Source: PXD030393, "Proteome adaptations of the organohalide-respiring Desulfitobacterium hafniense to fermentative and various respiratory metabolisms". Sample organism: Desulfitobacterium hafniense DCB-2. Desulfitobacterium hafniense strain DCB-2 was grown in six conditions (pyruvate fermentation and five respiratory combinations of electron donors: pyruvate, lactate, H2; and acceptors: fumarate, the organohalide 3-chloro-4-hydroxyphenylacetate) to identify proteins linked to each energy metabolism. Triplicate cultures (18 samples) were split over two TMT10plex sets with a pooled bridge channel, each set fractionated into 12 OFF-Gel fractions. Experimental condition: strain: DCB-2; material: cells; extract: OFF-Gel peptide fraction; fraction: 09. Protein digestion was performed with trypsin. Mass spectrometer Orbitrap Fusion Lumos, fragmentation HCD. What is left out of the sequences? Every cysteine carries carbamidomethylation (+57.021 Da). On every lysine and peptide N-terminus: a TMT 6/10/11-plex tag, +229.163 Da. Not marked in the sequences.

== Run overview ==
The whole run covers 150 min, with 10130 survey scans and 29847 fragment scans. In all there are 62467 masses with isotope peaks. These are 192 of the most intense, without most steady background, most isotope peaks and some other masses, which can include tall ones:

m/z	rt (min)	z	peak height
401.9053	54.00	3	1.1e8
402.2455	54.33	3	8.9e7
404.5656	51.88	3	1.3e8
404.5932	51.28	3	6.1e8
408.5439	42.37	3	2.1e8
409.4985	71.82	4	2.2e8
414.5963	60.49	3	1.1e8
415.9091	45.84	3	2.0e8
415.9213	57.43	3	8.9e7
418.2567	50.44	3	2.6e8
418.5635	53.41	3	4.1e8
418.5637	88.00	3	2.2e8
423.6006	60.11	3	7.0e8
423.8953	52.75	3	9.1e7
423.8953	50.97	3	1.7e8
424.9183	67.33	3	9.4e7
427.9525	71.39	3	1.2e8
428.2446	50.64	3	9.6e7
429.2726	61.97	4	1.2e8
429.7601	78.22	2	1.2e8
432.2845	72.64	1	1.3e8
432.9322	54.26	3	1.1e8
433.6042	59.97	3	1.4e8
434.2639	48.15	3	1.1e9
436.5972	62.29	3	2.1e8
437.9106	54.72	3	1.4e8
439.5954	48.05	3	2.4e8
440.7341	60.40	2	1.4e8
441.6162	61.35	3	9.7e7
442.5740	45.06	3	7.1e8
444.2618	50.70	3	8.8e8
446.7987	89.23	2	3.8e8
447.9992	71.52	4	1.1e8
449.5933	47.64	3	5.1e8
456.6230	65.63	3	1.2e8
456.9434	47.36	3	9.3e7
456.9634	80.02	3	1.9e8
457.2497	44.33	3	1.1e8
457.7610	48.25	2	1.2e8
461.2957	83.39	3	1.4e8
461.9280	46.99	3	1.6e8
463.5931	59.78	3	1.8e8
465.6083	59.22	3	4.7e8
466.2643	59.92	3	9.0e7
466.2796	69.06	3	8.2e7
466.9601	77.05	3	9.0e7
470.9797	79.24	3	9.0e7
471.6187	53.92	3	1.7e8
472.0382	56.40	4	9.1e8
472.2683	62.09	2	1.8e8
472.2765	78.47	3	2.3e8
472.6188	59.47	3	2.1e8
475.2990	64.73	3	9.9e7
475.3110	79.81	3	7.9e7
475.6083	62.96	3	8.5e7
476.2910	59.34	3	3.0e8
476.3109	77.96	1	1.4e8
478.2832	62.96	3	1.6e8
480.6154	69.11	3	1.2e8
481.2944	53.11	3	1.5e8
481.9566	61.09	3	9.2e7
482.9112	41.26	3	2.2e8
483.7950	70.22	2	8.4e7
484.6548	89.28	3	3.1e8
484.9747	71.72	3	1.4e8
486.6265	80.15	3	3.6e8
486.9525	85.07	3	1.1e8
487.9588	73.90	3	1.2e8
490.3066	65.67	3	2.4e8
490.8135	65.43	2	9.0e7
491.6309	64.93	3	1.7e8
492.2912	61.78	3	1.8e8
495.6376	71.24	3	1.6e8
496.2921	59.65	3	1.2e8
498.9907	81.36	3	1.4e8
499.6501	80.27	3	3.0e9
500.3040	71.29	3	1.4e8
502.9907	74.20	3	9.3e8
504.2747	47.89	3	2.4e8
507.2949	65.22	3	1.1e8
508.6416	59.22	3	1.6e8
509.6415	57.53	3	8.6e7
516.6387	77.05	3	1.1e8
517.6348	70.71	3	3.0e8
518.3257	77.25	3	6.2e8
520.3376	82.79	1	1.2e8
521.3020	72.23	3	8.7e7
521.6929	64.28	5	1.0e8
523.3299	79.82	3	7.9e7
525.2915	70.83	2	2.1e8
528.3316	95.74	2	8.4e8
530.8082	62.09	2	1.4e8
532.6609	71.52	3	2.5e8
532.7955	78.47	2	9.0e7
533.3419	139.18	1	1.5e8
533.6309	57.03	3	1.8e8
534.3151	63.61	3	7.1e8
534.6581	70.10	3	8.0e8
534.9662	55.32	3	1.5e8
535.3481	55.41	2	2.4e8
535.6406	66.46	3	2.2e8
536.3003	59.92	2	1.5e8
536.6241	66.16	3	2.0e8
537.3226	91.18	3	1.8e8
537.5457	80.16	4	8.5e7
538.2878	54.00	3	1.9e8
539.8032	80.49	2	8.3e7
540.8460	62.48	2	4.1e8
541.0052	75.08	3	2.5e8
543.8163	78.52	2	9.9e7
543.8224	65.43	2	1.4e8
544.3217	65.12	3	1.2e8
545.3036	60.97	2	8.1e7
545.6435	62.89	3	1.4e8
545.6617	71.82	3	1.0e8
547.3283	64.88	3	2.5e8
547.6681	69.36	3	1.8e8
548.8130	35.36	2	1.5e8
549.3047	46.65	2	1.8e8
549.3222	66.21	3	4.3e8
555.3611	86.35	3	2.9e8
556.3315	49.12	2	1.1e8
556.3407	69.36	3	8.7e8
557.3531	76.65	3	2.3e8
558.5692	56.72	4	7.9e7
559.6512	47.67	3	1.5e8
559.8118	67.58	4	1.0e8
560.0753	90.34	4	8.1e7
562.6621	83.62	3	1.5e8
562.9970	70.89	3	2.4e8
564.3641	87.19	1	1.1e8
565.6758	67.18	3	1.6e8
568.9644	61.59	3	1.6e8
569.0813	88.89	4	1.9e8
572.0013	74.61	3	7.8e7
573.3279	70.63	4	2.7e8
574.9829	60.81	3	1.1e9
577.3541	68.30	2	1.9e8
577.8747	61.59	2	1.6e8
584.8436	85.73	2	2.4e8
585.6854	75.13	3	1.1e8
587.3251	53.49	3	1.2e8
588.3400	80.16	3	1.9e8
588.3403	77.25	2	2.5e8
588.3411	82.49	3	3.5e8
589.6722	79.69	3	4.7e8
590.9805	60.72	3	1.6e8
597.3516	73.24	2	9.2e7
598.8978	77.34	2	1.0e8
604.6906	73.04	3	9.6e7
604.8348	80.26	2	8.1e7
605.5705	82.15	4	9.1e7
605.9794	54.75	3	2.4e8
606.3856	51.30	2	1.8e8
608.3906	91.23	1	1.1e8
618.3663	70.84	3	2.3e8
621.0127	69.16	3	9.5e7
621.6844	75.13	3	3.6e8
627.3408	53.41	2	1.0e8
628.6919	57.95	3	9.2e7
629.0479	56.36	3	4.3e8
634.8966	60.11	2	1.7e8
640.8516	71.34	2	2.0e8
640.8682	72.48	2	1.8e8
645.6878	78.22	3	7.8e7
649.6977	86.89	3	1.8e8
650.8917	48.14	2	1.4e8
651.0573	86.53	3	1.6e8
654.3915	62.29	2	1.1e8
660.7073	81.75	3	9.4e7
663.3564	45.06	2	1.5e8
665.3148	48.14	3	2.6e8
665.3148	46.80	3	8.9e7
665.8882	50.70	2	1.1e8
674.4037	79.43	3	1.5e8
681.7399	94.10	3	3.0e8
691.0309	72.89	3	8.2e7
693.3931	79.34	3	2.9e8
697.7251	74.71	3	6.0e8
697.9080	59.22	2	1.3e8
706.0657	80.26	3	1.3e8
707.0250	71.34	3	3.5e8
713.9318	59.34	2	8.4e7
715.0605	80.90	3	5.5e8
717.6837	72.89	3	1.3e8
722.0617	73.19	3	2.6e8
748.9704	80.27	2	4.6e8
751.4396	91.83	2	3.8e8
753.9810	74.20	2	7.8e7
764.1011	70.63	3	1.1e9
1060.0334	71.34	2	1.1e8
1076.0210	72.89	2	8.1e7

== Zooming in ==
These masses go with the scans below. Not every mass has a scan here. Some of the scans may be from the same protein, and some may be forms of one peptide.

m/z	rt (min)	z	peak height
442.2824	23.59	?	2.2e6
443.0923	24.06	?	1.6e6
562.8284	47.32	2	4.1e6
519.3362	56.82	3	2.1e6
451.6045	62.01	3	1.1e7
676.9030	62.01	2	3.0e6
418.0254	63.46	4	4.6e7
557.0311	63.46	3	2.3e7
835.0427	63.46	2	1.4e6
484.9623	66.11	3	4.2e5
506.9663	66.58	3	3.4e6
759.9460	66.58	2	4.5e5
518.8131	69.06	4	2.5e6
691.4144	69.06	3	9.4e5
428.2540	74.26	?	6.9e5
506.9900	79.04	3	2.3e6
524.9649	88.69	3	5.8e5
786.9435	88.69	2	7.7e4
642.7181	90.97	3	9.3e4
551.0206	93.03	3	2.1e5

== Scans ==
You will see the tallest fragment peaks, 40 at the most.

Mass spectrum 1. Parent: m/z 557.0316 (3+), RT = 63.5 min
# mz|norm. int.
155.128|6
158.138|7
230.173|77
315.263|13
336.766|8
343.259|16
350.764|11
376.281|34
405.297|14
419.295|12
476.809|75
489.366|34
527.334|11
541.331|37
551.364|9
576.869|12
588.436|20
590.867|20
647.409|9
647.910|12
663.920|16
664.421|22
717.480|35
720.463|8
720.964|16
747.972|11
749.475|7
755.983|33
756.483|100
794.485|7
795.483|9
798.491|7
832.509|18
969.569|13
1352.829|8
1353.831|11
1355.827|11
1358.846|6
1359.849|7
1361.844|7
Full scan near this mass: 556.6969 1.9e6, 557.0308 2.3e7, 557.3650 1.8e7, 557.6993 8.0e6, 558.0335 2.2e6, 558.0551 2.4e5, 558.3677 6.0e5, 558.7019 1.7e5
Hits:
#1 IKHDEVLK (0.99)
Protein: Peptidase M16 domain protein (Dhaf_3667, B8FQZ7)
Identified fragments:
230.173,whole tag
315.263,a1
343.259,b1
350.764,b2²⁺
376.281,y1
419.295,b3²⁺
476.809,b4²⁺
489.366,y2
541.331,b5²⁺
588.436,y3
590.867,b6²⁺
647.409,b7²⁺
647.910,b7²⁺ M+1
663.920,y7²⁺
664.421,y7²⁺ M+1
717.480,y4
832.509,y5
969.569,y6

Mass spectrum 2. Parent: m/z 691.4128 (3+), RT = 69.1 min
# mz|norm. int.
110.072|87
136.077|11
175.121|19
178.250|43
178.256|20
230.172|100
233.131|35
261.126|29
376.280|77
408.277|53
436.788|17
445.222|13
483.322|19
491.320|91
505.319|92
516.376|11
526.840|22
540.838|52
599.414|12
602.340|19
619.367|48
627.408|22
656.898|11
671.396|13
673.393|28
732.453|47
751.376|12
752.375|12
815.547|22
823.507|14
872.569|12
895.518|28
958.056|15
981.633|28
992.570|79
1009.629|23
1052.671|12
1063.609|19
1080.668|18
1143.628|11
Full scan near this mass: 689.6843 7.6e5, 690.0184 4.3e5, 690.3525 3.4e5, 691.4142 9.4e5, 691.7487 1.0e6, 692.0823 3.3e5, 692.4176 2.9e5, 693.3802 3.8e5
Hits:
#1 IKDGHAPYLQDK (0.99)
Protein: Adenine deaminase (ade, B8FPU4)
Identified fragments:
110.072,Imm-H
136.077,Imm-Y
230.172,whole tag
233.131,PY-CO internal
261.126,PY internal
376.280,y1
408.277,b3²⁺
436.788,b4²⁺
505.319,b5²⁺
540.838,b6²⁺
602.340,y3-NH3
619.367,y3
732.453,y4
815.547,b3
872.569,b4
895.518,y5
981.633,a5
992.570,y6
1009.629,b5
1052.671,a6
1063.609,y7
1080.668,b6

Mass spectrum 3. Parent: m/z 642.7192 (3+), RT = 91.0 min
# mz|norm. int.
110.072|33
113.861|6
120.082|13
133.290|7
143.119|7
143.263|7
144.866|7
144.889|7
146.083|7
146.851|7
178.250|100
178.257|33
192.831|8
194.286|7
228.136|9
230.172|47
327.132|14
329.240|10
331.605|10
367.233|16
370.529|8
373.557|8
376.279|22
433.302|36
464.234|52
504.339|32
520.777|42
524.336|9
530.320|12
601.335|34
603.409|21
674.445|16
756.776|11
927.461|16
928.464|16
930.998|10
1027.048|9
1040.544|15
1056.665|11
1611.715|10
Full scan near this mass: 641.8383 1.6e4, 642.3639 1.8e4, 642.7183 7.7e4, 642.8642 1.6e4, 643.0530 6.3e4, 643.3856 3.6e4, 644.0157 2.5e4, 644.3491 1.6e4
Hits:
#1 HYAPDNLVIAVAGK (0.99)
Protein: Peptidase M16 domain protein (Dhaf_3667, B8FQZ7)
Identified fragments:
110.072,Imm-H
228.136,NL internal
230.172,whole tag
327.132,PDN internal
367.233,b1
376.279,y1
433.302,y2
464.234,b6²⁺
504.339,y3
520.777,b7²⁺
601.335,b3
603.409,y4
674.445,y5
927.461,b6
928.464,b6 M+1
1040.544,b7

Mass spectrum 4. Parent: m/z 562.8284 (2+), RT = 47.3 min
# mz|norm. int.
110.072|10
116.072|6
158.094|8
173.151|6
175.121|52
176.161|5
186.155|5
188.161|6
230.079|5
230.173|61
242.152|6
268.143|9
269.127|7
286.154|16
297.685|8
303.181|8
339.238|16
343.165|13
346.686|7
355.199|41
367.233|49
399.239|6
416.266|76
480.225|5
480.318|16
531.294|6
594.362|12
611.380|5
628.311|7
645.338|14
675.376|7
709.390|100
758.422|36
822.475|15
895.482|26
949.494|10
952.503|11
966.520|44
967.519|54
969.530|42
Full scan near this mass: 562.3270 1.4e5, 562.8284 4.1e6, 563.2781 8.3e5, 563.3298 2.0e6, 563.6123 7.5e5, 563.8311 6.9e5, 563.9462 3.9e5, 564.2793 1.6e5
Hits:
#1 HINDIQR (0.99)
Protein: Adenine deaminase (ade, B8FPU4)
Identified fragments:
110.072,Imm-H
158.094,y1-NH3
175.121,y1
230.079,ND internal
230.173,whole tag
242.152,IQ internal
286.154,y2-NH3
303.181,y2
339.238,a1
343.165,IND internal
346.686,b4-NH3²⁺
355.199,b4²⁺
367.233,b1
399.239,y3-NH3
416.266,y3
480.318,b2
531.294,y4
594.362,b3
628.311,y5-NH3
645.338,y5
709.390,b4
758.422,y6
822.475,b5

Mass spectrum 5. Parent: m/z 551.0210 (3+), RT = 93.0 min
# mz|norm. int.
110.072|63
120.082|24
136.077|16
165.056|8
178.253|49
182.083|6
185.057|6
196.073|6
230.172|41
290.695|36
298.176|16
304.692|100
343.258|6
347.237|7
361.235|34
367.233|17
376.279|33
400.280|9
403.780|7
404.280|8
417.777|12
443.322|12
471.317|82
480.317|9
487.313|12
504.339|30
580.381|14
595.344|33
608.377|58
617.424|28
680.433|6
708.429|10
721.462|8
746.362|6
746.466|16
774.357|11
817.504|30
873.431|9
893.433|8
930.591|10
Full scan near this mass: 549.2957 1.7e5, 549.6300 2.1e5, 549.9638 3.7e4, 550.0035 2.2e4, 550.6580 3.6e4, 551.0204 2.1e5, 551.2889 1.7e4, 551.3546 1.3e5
Hits:
#1 IGAHLIAELQK (0.99)
Protein: NAD-dependent epimerase/dehydratase (Dhaf_4463, B8FVR4)
Identified fragments:
110.072,Imm-H
230.172,whole tag
304.692,b4²⁺
343.258,b1
361.235,b5²⁺
376.279,y1
400.280,b2
417.777,b6²⁺
443.322,a3
471.317,b3
487.313,y2-NH3
504.339,y2
580.381,a4
608.377,b4
617.424,y3
721.462,b5
746.466,y4
817.504,y5
930.591,y6

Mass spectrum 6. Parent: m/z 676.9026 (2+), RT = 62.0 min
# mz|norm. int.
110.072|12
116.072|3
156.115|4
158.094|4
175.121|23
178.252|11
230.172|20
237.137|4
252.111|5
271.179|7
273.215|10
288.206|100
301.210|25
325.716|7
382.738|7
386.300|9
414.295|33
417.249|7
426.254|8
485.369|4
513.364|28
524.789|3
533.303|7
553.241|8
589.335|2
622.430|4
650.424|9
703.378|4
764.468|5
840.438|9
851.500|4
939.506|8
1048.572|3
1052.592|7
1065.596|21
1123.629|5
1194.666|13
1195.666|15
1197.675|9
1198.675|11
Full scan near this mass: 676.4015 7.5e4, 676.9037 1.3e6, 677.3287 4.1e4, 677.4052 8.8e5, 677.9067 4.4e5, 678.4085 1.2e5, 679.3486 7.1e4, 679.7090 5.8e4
Hits:
#1 AIVHNSVDIR (0.99)
Protein: t-SNARE coiled-coil homology domain-containing protein (Dhaf_4211, B8FTX6)
Identified fragments:
110.072,Imm-H
158.094,y1-NH3
175.121,y1
230.172,whole tag
237.137,VH internal
252.111,HN internal
271.179,y2-NH3
273.215,a1
288.206,y2
301.210,b1
382.738,b5²⁺
386.300,a2
414.295,b2
417.249,b6-H2O²⁺
426.254,b6²⁺
485.369,a3
513.364,b3
524.789,b8-NH3²⁺
533.303,b8²⁺
589.335,y5
622.430,a4
650.424,b4
703.378,y6
764.468,b5
840.438,y7
851.500,b6
939.506,y8
1048.572,b8-NH3
1052.592,y9
1065.596,b8

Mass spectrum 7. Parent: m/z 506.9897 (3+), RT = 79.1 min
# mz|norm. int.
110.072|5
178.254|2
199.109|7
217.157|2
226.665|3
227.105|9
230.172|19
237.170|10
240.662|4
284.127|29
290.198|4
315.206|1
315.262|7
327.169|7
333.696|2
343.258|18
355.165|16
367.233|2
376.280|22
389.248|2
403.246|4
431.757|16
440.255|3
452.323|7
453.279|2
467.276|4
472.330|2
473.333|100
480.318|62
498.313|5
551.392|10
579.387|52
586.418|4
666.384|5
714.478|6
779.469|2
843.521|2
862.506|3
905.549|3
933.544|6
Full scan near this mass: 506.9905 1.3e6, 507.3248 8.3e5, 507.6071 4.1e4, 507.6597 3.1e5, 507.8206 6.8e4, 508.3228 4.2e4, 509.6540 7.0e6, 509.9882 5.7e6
Hits:
#1 IHVPEGAIPK (0.99)
Protein: Lon protease (lon, B8FVH1)
Identified fragments:
110.072,Imm-H
199.109,PE-CO internal
227.105,PE internal
230.172,whole tag
237.170,y2²⁺
240.662,b2²⁺
284.127,PEG internal
290.198,b3²⁺
315.262,a1
343.258,b1
355.165,PEGA internal
376.280,y1
403.246,b5²⁺
431.757,b6²⁺
452.323,a2
467.276,b7²⁺
473.333,y2
480.318,b2
551.392,a3
579.387,b3
586.418,y3
714.478,y5
843.521,y6
862.506,b6
905.549,a7
933.544,b7

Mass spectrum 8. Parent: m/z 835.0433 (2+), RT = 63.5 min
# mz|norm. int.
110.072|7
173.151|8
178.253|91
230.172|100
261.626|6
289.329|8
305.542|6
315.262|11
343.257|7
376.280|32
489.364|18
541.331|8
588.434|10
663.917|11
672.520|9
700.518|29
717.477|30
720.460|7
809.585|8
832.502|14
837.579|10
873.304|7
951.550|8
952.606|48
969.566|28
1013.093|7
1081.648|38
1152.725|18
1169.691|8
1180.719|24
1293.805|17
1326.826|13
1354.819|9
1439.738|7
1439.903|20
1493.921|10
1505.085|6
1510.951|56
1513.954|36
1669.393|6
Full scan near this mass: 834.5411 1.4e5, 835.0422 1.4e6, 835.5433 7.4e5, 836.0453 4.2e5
Same neutral mass as scan 1, at another charge and at about the same time. Shared peaks include that scan's b5²⁺, y1, y2, y3, y4, y5, y6 and y7²⁺.
Hits:
#1 IKHDEVLK (0.99)
Protein: Peptidase M16 domain protein (Dhaf_3667, B8FQZ7)
Identified fragments:
110.072,Imm-H
230.172,whole tag
315.262,a1
343.257,b1
376.280,y1
489.364,y2
541.331,b5²⁺
588.434,y3
663.917,y7²⁺
672.520,a2
700.518,b2
717.477,y4
809.585,a3
832.502,y5
837.579,b3
951.550,y6-H2O
952.606,b4
969.566,y6
1081.648,b5
1152.725,a6
1180.719,b6
1293.805,b7
1326.826,y7

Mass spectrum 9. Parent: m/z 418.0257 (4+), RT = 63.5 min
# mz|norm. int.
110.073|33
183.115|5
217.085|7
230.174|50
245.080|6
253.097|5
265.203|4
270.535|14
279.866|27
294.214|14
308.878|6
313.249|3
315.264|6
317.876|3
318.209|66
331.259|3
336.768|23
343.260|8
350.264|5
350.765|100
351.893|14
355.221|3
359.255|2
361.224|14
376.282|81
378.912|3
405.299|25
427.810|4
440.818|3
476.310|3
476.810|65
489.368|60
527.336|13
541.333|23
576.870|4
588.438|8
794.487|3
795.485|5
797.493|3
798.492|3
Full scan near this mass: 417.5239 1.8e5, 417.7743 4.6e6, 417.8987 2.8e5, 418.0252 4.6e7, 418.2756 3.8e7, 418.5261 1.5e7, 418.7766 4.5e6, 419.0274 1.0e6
Same neutral mass as scan 1, at another charge and at about the same time. The peaks in common include scan 1's b1, b2²⁺, b4²⁺, b5²⁺, y1, y2 and y3.
Hits:
#1 IKHDEVLK (0.99)
Protein: Peptidase M16 domain protein (Dhaf_3667, B8FQZ7)
Identified fragments:
110.073,Imm-H
217.085,DE-CO internal
230.174,whole tag
245.080,DE internal
253.097,HD internal
279.866,b3³⁺
315.264,a1
318.209,b4³⁺
343.260,b1
350.765,b2²⁺
359.255,y1-NH3
361.224,b5³⁺
376.282,y1
476.810,b4²⁺
489.368,y2
541.333,b5²⁺
588.438,y3

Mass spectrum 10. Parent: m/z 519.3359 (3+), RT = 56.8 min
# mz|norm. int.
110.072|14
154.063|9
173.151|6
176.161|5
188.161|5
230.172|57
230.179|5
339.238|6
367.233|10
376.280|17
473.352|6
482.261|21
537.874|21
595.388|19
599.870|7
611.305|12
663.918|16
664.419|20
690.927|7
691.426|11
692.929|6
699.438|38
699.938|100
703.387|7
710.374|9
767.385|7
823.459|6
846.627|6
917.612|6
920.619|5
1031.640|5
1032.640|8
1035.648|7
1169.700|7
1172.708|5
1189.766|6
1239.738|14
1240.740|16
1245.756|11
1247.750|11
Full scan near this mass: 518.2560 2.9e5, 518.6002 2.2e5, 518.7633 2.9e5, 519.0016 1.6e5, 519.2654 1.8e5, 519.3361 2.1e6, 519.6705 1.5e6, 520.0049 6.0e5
Hits:
#1 HDEVLKK (0.99)
Protein: Peptidase M16 domain protein (Dhaf_3667, B8FQZ7)
Identified fragments:
110.072,Imm-H
230.172,whole tag
339.238,a1
367.233,b1
376.280,y1
473.352,y4²⁺
482.261,b2
537.874,y5²⁺
595.388,y6²⁺
611.305,b3
710.374,b4
823.459,b5
846.627,y3
1189.766,y6

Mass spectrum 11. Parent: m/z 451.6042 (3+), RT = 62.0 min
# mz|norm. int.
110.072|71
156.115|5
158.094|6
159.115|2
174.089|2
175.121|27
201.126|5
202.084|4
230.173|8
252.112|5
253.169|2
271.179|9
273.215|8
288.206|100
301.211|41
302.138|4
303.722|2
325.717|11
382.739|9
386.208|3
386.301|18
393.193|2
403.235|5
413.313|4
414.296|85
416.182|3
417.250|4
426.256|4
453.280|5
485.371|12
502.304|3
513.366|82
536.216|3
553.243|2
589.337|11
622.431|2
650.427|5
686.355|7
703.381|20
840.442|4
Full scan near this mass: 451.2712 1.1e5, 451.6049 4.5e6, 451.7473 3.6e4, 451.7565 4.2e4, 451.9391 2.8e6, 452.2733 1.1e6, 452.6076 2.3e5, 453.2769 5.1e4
The same neutral mass as scan 6, at another charge and at about the same time. The peaks in common include scan 6's b4, b5²⁺, b6²⁺, y1, y2, y5, y6 and y7.
Hits:
#1 AIVHNSVDIR (0.99)
Protein: t-SNARE coiled-coil homology domain-containing protein (Dhaf_4211, B8FTX6)
Identified fragments:
110.072,Imm-H
158.094,y1-NH3
174.089,NS-CO internal
175.121,y1
202.084,NS internal
230.173,whole tag
252.112,HN internal
271.179,y2-NH3
273.215,a1
288.206,y2
301.211,b1
302.138,SVD internal
325.717,b4²⁺
382.739,b5²⁺
386.208,y3-NH3
386.301,a2
403.235,y3
414.296,b2
416.182,NSVD internal
417.250,b6-H2O²⁺
426.256,b6²⁺
485.371,a3
502.304,y4
513.366,b3
589.337,y5
622.431,a4
650.427,b4
686.355,y6-NH3
703.381,y6
840.442,y7

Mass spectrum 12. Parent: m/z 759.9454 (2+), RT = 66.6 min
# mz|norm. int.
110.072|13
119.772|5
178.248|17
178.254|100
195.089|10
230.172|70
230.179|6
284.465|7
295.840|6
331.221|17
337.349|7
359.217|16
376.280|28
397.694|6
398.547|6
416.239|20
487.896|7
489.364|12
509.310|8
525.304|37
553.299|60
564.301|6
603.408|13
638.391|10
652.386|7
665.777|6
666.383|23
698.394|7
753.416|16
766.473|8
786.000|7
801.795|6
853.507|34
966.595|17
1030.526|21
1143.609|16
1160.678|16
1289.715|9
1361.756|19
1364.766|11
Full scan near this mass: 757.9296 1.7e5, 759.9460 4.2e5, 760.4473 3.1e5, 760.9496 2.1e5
Hits:
#1 EGHISYNIK (0.99)
Protein: Adenine deaminase (ade, B8FPU4)
Identified fragments:
110.072,Imm-H
195.089,GH internal
230.172,whole tag
331.221,a1
359.217,b1
376.280,y1
416.239,b2
489.364,y2
525.304,a3
553.299,b3
603.408,y3
638.391,a4
666.383,b4
753.416,b5
766.473,y4
853.507,y5
966.595,y6
1030.526,b7
1143.609,b8
1160.678,y8

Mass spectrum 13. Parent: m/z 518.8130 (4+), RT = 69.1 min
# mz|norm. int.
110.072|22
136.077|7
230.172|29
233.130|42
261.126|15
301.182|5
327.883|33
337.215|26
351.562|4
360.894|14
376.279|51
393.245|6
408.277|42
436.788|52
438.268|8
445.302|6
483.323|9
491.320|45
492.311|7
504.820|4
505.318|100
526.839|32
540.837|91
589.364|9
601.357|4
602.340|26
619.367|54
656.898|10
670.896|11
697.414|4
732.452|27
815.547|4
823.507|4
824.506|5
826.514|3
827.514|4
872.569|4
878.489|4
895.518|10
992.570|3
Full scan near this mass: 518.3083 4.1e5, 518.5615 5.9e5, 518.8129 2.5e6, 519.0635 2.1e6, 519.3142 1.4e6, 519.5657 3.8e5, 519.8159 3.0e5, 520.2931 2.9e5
Same neutral mass as scan 2, in a different charge state and at about the same time. Shared peaks include scan 2's b4²⁺, b5²⁺, b6²⁺, y1, y3, y4, y5 and y6.
Hits:
#1 IKDGHAPYLQDK (0.99)
Protein: Adenine deaminase (ade, B8FPU4)
Identified fragments:
110.072,Imm-H
136.077,Imm-Y
230.172,whole tag
233.130,PY-CO internal
261.126,PY internal
301.182,y3-H2O²⁺
337.215,b5³⁺
360.894,b6³⁺
376.279,y1
393.245,b7³⁺
408.277,b3²⁺
436.788,b4²⁺
505.318,b5²⁺
540.837,b6²⁺
589.364,b7²⁺
601.357,y3-H2O
602.340,y3-NH3
619.367,y3
670.896,b8²⁺
732.452,y4
815.547,b3
872.569,b4
878.489,y5-NH3
895.518,y5
992.570,y6

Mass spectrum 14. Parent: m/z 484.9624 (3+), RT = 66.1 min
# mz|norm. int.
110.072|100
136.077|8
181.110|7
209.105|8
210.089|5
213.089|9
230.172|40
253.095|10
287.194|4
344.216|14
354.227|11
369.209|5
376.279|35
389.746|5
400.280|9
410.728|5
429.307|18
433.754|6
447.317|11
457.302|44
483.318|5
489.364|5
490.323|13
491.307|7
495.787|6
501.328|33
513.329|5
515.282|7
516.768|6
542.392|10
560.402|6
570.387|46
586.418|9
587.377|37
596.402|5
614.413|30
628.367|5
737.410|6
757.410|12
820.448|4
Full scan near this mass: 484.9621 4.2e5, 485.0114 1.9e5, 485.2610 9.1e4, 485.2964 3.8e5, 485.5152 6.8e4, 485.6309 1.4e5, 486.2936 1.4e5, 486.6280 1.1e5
Hits:
#1 GLTLHDPNK (0.99)
Protein: 4Fe-4S ferredoxin iron-sulfur binding domain protein (Dhaf_1227, B8G169)
Identified fragments:
110.072,Imm-H
213.089,DP internal
230.172,whole tag
253.095,HD internal
287.194,b1
376.279,y1
400.280,b2
433.754,b6²⁺
483.318,b3-H2O
490.323,y2
501.328,b3
586.418,a4
587.377,y3
596.402,b4-H2O
614.413,b4

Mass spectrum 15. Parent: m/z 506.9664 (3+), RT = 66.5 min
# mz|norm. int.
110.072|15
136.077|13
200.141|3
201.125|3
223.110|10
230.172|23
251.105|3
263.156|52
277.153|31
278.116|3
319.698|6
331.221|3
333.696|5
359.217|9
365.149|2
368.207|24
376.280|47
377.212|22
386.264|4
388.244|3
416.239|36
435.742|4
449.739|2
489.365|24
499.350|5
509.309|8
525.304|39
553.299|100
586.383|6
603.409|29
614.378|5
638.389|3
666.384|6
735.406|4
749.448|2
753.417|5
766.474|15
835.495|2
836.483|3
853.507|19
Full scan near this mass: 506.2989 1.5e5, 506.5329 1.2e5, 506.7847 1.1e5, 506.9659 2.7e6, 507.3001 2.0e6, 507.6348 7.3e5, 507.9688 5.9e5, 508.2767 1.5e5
Same neutral mass as scan 12, at another charge and at about the same time. Shared peaks include that scan's b3, b4, b5, y1, y2, y3, y4 and y5.
Hits:
#1 EGHISYNIK (0.99)
Protein: Adenine deaminase (ade, B8FPU4)
Identified fragments:
110.072,Imm-H
136.077,Imm-Y
201.125,IS internal
223.110,SY-CO internal
230.172,whole tag
251.105,SY internal
277.153,b3²⁺
278.116,YN internal
331.221,a1
333.696,b4²⁺
359.217,b1
365.149,SYN internal
368.207,b5-H2O²⁺
376.280,y1
377.212,b5²⁺
388.244,a2
416.239,b2
449.739,b6-H2O²⁺
489.365,y2
525.304,a3
553.299,b3
586.383,y3-NH3
603.409,y3
638.389,a4
666.384,b4
735.406,b5-H2O
749.448,y4-NH3
753.417,b5
766.474,y4
835.495,y5-H2O
836.483,y5-NH3
853.507,y5

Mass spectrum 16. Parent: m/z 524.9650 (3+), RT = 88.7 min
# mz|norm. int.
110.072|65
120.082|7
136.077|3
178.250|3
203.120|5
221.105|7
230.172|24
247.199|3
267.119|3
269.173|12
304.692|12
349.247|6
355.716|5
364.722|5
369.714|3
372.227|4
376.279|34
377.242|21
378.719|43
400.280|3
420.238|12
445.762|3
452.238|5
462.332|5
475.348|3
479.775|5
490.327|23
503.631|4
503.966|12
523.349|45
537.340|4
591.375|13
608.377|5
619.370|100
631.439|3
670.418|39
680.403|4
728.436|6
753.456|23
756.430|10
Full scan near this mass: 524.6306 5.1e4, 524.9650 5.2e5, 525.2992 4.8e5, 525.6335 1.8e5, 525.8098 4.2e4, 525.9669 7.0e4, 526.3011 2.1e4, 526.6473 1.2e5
Hits:
#1 FIEHM[Oxidation]FFK (0.99)
Protein: Peptidase M16 domain protein (Dhaf_3667, B8FQZ7)
Identified fragments:
110.072,Imm-H
120.082,Imm-F
230.172,whole tag
349.247,a1
369.714,b4-H2O²⁺
376.279,y1
377.242,b1
378.719,b4²⁺
452.238,b5²⁺
462.332,a2
490.327,b2
503.631,precursor-CH4SO³⁺
523.349,y2
591.375,a3
619.370,b3
670.418,y3
728.436,a4
753.456,y4-CH4SO
756.430,b4

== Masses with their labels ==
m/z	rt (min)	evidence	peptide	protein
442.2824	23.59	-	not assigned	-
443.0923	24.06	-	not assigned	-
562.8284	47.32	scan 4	HINDIQR	ade
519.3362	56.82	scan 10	HDEVLKK	Peptidase M16 domain protein (B8FQZ7)
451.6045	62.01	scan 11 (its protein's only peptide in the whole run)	AIVHNSVDIR	t-SNARE coiled-coil homology domain-containing protein (B8FTX6) (rests on one peptide)
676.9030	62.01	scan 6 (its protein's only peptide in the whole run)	AIVHNSVDIR	t-SNARE coiled-coil homology domain-containing protein (B8FTX6) (rests on one peptide)
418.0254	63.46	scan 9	IKHDEVLK	Peptidase M16 domain protein (B8FQZ7)
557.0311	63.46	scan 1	IKHDEVLK	Peptidase M16 domain protein (B8FQZ7)
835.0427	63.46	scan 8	IKHDEVLK	Peptidase M16 domain protein (B8FQZ7)
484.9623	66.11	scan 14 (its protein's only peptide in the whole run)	GLTLHDPNK	4Fe-4S ferredoxin iron-sulfur binding domain protein (B8G169) (rests on one peptide)
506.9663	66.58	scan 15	EGHISYNIK	ade
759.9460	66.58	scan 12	EGHISYNIK	ade
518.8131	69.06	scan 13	IKDGHAPYLQDK	ade
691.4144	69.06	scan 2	IKDGHAPYLQDK	ade
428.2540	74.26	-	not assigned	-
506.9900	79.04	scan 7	IHVPEGAIPK	lon
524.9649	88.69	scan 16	FIEHM[Oxidation]FFK	Peptidase M16 domain protein (B8FQZ7)
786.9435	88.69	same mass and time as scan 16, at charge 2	FIEHM[Oxidation]FFK	Peptidase M16 domain protein (B8FQZ7)
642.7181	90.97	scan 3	HYAPDNLVIAVAGK	Peptidase M16 domain protein (B8FQZ7)
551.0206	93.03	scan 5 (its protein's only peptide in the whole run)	IGAHLIAELQK	NAD-dependent epimerase/dehydratase (B8FVR4) (rests on one peptide)

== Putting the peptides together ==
- Scans 1, 3, 8, 9, 10 and 16: 4 peptides of Peptidase M16 domain protein (Dhaf_3667, B8FQZ7). These scans cover residues 47-54 and 178-200 of its 424 residues.
- Scans 2, 4, 12, 13 and 15: 3 peptides of Adenine deaminase (ade, B8FPU4). These scans cover residues 194-205 and 273-288 of its 566 residues.